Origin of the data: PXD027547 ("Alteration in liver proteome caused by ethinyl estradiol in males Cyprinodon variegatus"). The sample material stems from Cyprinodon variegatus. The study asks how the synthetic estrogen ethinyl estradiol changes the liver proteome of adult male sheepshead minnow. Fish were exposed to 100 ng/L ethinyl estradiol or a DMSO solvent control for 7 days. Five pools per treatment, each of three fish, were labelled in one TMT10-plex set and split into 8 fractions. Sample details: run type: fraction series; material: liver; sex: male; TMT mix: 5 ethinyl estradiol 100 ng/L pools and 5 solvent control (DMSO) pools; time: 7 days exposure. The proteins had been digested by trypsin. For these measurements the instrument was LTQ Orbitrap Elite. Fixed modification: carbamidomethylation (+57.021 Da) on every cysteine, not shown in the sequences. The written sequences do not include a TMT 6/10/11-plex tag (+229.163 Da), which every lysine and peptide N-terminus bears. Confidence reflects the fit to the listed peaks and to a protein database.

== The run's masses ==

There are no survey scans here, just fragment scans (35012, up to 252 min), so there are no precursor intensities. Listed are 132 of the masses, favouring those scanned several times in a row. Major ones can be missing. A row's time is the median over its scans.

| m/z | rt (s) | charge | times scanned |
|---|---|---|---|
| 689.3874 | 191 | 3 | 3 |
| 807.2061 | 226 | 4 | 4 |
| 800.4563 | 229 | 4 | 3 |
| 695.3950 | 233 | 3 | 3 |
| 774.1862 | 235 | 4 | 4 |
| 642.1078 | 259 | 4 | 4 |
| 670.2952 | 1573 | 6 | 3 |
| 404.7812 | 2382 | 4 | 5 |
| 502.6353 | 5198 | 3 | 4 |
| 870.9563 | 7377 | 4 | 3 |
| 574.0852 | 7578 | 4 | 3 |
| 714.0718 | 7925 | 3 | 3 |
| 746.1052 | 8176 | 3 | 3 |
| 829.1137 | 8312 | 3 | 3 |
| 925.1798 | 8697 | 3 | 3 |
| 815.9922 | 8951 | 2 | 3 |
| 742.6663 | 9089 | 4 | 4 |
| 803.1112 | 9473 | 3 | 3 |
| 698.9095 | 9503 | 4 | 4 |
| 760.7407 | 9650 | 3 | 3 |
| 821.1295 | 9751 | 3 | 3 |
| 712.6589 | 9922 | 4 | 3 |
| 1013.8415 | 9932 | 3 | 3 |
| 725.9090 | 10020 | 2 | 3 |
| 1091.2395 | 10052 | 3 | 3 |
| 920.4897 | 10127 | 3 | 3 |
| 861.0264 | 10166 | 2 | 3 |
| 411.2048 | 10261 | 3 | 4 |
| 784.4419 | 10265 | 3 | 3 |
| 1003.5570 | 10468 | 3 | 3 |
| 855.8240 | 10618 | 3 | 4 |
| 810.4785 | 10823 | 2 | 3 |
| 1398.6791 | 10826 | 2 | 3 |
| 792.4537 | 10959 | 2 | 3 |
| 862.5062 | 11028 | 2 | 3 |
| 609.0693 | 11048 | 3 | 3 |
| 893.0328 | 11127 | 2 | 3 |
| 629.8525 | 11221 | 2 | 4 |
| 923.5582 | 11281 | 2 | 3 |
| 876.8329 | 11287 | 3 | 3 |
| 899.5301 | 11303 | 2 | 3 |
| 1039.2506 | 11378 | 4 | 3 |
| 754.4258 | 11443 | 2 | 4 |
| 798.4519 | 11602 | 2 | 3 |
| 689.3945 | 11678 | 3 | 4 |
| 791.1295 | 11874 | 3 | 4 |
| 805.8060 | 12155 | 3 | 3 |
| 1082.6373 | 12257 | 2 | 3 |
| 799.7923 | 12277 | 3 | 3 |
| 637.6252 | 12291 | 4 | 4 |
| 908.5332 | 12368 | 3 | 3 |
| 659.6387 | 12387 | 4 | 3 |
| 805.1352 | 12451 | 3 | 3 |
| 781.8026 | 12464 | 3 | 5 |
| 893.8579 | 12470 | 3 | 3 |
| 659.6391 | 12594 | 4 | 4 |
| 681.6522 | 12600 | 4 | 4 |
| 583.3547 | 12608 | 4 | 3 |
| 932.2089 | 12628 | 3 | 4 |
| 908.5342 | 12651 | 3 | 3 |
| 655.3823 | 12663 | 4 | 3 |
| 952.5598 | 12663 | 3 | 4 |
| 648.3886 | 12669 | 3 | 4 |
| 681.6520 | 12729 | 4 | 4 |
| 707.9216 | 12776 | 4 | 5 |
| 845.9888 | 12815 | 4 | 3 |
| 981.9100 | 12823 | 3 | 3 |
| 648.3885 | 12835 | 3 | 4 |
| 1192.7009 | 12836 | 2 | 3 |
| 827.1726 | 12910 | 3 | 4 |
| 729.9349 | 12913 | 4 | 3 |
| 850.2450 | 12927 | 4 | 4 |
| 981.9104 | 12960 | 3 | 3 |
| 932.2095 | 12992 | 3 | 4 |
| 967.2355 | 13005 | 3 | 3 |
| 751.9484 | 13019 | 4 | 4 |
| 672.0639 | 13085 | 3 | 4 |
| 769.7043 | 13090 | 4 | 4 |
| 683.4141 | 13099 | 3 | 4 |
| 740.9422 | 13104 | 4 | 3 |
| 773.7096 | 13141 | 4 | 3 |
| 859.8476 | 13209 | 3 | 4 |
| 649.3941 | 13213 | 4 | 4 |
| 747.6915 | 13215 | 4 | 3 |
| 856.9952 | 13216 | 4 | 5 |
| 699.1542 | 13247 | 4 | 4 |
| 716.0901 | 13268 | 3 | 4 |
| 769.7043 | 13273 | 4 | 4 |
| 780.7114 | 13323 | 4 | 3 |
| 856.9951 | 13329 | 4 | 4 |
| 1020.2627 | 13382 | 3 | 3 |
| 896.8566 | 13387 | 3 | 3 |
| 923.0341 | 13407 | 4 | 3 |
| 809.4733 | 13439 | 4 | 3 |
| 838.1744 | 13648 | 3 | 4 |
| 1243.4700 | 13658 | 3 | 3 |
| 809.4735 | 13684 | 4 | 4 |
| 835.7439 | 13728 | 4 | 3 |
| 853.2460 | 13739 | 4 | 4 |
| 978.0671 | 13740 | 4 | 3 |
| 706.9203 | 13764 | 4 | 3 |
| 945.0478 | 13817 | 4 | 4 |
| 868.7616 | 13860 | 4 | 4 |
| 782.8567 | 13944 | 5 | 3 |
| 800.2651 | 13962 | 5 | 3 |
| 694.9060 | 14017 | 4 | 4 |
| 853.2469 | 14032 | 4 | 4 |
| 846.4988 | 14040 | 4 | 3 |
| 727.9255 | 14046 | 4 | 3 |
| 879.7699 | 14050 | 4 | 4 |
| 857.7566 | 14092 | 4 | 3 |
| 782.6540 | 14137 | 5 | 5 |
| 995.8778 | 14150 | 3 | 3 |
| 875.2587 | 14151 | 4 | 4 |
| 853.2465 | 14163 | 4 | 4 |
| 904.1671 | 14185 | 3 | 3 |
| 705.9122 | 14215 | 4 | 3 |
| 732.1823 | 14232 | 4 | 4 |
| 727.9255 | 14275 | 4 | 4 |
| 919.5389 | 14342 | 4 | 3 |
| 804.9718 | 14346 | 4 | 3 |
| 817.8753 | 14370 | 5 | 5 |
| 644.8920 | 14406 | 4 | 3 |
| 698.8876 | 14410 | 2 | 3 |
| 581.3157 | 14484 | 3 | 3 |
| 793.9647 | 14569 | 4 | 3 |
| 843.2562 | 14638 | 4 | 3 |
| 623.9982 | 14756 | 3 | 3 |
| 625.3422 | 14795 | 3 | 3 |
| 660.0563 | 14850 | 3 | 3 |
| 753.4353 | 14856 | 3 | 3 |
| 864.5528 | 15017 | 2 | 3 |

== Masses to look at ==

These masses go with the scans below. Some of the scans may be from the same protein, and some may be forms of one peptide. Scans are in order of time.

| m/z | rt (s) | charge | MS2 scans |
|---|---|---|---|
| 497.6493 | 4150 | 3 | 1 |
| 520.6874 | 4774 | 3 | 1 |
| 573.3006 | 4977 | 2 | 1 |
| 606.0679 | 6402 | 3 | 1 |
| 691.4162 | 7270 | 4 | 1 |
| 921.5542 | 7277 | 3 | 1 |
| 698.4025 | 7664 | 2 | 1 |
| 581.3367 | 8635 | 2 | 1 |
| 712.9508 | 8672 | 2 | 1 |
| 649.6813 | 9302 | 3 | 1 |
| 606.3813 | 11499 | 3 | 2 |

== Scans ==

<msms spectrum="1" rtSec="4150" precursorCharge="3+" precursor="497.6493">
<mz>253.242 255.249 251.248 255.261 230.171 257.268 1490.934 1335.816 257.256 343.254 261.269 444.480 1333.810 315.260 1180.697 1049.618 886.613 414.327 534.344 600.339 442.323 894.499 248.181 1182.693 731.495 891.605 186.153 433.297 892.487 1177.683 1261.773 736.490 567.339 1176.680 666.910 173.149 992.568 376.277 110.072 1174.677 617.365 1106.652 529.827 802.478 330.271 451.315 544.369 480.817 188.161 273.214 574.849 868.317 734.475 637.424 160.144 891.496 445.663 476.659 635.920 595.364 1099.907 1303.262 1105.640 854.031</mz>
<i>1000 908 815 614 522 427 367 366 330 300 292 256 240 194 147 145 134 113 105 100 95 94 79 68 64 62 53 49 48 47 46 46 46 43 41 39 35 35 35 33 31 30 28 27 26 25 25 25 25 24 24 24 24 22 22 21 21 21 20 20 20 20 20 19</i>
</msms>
Fragment assignments: no ion series assigned
Peptide candidates: no peptide assigned

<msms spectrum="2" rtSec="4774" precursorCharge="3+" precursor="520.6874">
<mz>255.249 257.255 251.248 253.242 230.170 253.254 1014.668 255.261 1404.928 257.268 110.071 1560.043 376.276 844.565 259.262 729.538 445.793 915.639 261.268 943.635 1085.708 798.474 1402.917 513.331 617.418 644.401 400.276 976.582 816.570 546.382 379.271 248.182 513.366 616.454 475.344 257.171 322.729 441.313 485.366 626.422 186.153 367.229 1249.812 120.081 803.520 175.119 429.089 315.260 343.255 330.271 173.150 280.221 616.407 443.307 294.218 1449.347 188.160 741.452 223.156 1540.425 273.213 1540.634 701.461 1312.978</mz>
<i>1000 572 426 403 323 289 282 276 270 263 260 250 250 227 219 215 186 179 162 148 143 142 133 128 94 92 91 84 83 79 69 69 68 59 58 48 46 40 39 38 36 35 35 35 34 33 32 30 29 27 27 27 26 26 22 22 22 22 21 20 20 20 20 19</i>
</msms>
Fragment assignments: 376.276 y1; 475.344 y2; 546.382 y3; 617.418 y4; 803.520 y6; 294.218 b1++; 322.729 b2++; 379.271 b3++; 844.565 b4; 943.635 b5; 1014.668 b6; 1085.708 b7; 616.454 a2; 729.538 a3; 816.570 a4; 915.639 a5; 1560.043 p; 230.170 tag ion
Peptide candidates: {"KGISVAAVK": "firm"}

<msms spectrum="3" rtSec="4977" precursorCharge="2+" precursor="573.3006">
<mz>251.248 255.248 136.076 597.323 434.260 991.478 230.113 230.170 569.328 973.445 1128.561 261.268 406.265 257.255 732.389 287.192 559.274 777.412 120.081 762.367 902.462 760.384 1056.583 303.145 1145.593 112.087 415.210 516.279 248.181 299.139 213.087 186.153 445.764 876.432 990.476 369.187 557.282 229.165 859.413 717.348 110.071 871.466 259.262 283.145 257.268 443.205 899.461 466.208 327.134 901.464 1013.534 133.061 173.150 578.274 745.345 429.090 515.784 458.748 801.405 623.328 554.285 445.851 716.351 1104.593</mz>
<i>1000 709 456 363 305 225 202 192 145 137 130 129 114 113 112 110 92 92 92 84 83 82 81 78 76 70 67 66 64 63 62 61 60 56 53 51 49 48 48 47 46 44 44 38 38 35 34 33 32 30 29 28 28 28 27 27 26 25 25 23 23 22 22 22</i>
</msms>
Fragment assignments: 133.061 y1; 230.113 y2; 859.413 y6; 287.192 b1; 434.260 b2; 597.323 b3; 760.384 b4; 458.748 b5++; 1013.534 b6; 213.087 y2-NH3; 369.187 y3-NH3; 899.461 b5-NH3; 406.265 a2; 569.328 a3; 732.389 a4; 1145.593 p; 112.087 imm(R-NH3); 120.081 imm(F); 136.076 imm(Y); 230.170 tag ion
Peptide candidates: {"GFYYRPN": "firm"}

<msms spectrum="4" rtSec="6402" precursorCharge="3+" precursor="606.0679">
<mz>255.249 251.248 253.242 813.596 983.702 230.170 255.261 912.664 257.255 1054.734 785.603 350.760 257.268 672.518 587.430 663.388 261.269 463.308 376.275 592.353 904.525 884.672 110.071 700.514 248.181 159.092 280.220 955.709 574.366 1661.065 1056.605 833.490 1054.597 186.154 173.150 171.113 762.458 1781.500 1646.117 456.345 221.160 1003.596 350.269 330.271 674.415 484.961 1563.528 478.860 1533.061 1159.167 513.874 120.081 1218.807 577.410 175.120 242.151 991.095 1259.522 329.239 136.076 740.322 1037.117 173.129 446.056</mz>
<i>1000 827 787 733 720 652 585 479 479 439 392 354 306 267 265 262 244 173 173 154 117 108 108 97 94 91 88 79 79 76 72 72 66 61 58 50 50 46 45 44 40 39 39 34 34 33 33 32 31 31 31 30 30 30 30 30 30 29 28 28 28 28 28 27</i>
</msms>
Fragment assignments: 376.275 y1; 463.308 y2; 592.353 y3; 663.388 y4; 762.458 y5; 833.490 y6; 904.525 y7; 1003.596 y8; 587.430 b1; 700.514 b2; 350.760 b2++; 813.596 b3; 912.664 b4; 983.702 b5; 1054.734 b6; 577.410 b7++; 672.518 a2; 785.603 a3; 884.672 a4; 955.709 a5; 171.113 int VA; 242.151 int VAA; 230.170 tag ion
Peptide candidates: {"KLIVAAVAESK": "firm"}

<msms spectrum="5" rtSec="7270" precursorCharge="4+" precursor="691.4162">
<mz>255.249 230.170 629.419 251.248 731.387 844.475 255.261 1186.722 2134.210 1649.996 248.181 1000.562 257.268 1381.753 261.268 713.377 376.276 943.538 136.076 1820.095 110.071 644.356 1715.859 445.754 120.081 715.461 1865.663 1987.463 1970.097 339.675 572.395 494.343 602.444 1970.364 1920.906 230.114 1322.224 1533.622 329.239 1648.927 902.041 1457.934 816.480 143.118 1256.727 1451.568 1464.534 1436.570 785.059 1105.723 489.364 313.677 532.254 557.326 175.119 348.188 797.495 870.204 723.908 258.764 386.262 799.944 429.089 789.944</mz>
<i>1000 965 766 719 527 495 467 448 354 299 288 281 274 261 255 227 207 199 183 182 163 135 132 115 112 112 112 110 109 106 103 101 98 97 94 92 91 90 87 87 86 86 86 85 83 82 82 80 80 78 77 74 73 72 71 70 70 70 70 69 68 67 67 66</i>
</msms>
Fragment assignments: 376.276 y1; 629.419 y4; 715.461 y9++; 1649.996 y11; 1820.095 y13; 329.239 b1; 557.326 b3; 644.356 b4; 731.387 b5; 844.475 b6; 943.538 b7; 1000.562 b8; 2134.210 b16; 902.041 y13-NH3++; 713.377 b5-H2O; 816.480 a6; 572.395 int TLK; 136.076 imm(Y); 230.170 tag ion
Peptide candidates: {"VNNSSLVGLGYTQTLKPGVK": "firm"}

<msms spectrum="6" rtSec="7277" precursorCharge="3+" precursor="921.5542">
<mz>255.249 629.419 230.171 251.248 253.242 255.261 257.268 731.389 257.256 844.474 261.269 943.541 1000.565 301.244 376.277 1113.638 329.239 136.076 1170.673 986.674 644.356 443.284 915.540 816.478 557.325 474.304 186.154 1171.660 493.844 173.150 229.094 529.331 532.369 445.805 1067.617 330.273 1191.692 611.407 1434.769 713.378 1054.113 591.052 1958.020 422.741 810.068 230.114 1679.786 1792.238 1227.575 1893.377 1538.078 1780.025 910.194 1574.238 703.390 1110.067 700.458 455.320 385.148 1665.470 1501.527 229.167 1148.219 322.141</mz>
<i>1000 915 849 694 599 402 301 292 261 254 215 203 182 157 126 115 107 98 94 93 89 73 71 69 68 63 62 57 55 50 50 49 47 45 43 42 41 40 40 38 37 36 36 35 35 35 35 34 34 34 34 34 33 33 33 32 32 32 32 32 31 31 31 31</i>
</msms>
Same neutral mass as scan 5, in a different charge state and at about the same time. Shared peaks include that scan's b3, b4, b5, b6, b7, b8, y1 and y4.
Fragment assignments: 376.277 y1; 532.369 y3; 629.419 y4; 986.674 y5; 493.844 y5++; 329.239 b1; 443.284 b2; 557.325 b3; 644.356 b4; 731.389 b5; 844.474 b6; 943.541 b7; 1000.565 b8; 1113.638 b9; 1170.673 b10; 1434.769 b12; 1067.617 b16++; 611.407 y4-H2O; 713.378 b5-H2O; 301.244 a1; 529.331 a3; 703.390 a5; 816.478 a6; 915.540 p-H2O+++; 322.141 int GYT; 700.458 int QTLK; 136.076 imm(Y); 230.171 tag ion
Peptide candidates: {"VNNSSLVGLGYTQTLKPGVK": "firm"}

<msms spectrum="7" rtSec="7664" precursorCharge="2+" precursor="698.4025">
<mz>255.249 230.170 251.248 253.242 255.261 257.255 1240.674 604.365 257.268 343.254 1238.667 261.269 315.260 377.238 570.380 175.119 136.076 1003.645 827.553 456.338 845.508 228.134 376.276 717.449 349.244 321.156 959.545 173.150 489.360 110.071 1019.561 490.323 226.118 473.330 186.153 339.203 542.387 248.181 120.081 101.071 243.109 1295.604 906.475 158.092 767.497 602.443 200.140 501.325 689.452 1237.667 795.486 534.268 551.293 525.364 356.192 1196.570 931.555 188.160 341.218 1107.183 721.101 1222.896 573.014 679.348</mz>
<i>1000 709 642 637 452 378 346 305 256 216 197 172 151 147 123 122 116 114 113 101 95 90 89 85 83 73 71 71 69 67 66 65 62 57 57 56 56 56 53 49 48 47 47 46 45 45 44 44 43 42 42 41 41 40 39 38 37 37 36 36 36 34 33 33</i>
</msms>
Fragment assignments: 175.119 y1; 551.293 y4; 679.348 y5; 906.475 y7; 1019.561 y8; 377.238 b1; 490.323 b2; 604.365 b3; 717.449 b4; 845.508 b5; 959.545 b6; 158.092 y1-NH3; 321.156 y2-NH3; 534.268 y4-NH3; 349.244 a1; 689.452 a4; 931.555 a6; 101.071 imm(Q); 120.081 imm(F); 136.076 imm(Y); 230.170 tag ion
Peptide candidates: {"FINLQNVYR": "firm"}

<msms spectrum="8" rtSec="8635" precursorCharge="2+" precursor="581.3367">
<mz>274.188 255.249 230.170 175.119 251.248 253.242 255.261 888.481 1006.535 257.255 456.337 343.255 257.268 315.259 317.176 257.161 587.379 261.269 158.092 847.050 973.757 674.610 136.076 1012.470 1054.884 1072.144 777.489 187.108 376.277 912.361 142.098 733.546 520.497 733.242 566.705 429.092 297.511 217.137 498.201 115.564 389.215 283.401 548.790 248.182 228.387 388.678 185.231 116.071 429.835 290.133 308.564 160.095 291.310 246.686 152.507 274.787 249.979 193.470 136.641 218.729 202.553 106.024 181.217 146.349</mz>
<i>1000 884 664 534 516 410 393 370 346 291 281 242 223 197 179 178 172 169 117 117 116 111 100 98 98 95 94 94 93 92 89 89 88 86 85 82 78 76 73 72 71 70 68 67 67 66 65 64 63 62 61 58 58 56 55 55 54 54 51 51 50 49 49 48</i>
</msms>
Fragment assignments: 175.119 y1; 274.188 y2; 389.215 y3; 343.255 b1; 456.337 b2; 587.379 b3; 888.481 b5; 158.092 y1-NH3; 257.161 y2-NH3; 315.259 a1; 230.170 tag ion
Peptide candidates: {"LLMWDVR": "fair"}

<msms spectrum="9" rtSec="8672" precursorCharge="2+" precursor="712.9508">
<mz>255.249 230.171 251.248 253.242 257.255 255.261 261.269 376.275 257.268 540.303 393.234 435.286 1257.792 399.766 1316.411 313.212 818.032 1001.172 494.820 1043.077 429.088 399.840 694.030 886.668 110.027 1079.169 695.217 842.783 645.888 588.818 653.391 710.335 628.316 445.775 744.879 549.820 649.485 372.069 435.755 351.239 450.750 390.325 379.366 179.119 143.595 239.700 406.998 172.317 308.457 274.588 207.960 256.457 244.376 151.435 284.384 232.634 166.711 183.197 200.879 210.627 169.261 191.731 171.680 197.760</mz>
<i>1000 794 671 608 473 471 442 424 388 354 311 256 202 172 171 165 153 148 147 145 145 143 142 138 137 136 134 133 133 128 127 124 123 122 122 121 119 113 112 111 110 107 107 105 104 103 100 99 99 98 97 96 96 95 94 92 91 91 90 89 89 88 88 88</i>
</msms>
Fragment assignments: no ion series assigned
Peptide candidates: no confident match

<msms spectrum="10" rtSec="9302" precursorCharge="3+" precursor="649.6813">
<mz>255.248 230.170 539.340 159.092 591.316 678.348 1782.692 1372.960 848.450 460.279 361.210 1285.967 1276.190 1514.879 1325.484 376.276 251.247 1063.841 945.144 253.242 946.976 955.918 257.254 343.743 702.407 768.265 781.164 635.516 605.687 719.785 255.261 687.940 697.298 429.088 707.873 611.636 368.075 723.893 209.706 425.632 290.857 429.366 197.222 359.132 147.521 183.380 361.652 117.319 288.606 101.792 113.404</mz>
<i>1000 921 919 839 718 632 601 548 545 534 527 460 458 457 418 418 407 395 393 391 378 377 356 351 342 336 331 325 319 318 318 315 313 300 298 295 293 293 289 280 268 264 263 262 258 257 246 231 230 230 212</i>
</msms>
Fragment assignments: 376.276 y1; 539.340 y2; 702.407 y3; 361.210 b1; 460.279 b2; 591.316 b3; 678.348 b4; 848.450 b6; 159.092 imm(W); 230.170 tag ion
Peptide candidates: {"MVMSIGWNPYYK": "firm"}

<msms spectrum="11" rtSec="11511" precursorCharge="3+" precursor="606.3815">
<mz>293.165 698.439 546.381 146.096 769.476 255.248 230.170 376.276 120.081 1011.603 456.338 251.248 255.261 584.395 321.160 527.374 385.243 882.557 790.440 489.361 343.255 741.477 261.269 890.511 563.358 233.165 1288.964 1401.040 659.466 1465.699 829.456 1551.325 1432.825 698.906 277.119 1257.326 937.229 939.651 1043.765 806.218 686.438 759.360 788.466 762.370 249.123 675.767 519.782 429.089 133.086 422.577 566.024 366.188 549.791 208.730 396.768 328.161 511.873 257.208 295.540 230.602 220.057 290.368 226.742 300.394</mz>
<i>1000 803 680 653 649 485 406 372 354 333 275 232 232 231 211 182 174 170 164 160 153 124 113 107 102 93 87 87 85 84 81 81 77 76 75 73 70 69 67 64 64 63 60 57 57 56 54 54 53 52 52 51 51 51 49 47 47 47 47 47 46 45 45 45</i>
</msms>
Fragment assignments: 376.276 y1; 489.361 y2; 546.381 y3; 659.466 y4; 343.255 b1; 456.338 b2; 527.374 b3; 584.395 b4; 698.439 b5; 769.476 b6; 882.557 b7; 1011.603 b8; 741.477 a6; 249.123 int EF-CO; 277.119 int EF; 120.081 imm(F); 230.170 tag ion
Peptide candidates: {"LLAGNALEFLGLK": "firm"}

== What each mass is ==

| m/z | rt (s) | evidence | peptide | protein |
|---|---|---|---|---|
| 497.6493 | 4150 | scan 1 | no label | - |
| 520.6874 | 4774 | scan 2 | KGISVAAVK | H15 domain-containing protein (A0A3Q2DWY9) |
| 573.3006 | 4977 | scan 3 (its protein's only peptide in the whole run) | GFYYRPN | Insulin (A0A3Q2E747) (rests on one peptide) |
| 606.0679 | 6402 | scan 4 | KLIVAAVAESK | H15 domain-containing protein (A0A3Q2DWY9) |
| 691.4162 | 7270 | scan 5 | VNNSSLVGLGYTQTLKPGVK | Non-selective voltage-gated ion channel VDAC1 (A0A3Q2CZ33) |
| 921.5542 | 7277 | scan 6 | VNNSSLVGLGYTQTLKPGVK | Non-selective voltage-gated ion channel VDAC1 (A0A3Q2CZ33) |
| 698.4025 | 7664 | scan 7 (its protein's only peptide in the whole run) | FINLQNVYR | NEDD8-activating enzyme E1 regulatory subunit (A0A3Q2D2Y1) (rests on one peptide) |
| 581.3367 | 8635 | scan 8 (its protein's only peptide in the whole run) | LLMWDVR (uncertain) | Methylosome protein WDR77 (A0A3Q2CDF6), if the peptide is right (rests on one peptide) |
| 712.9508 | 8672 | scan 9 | no label | - |
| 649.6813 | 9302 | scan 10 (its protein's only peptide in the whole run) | MVMSIGWNPYYK | Riboflavin kinase (A0A3Q2C8S4) (rests on one peptide) |
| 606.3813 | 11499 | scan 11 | LLAGNALEFLGLK | 2-amino-3-carboxymuconate-6-semialdehyde decarboxylase (A0A3Q2EHB3) |

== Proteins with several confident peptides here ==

- Scans 2 and 4: 2 peptides of H15 domain-containing protein (A0A3Q2DWY9). These scans cover residues 34-44 and 47-55 of its 200 residues.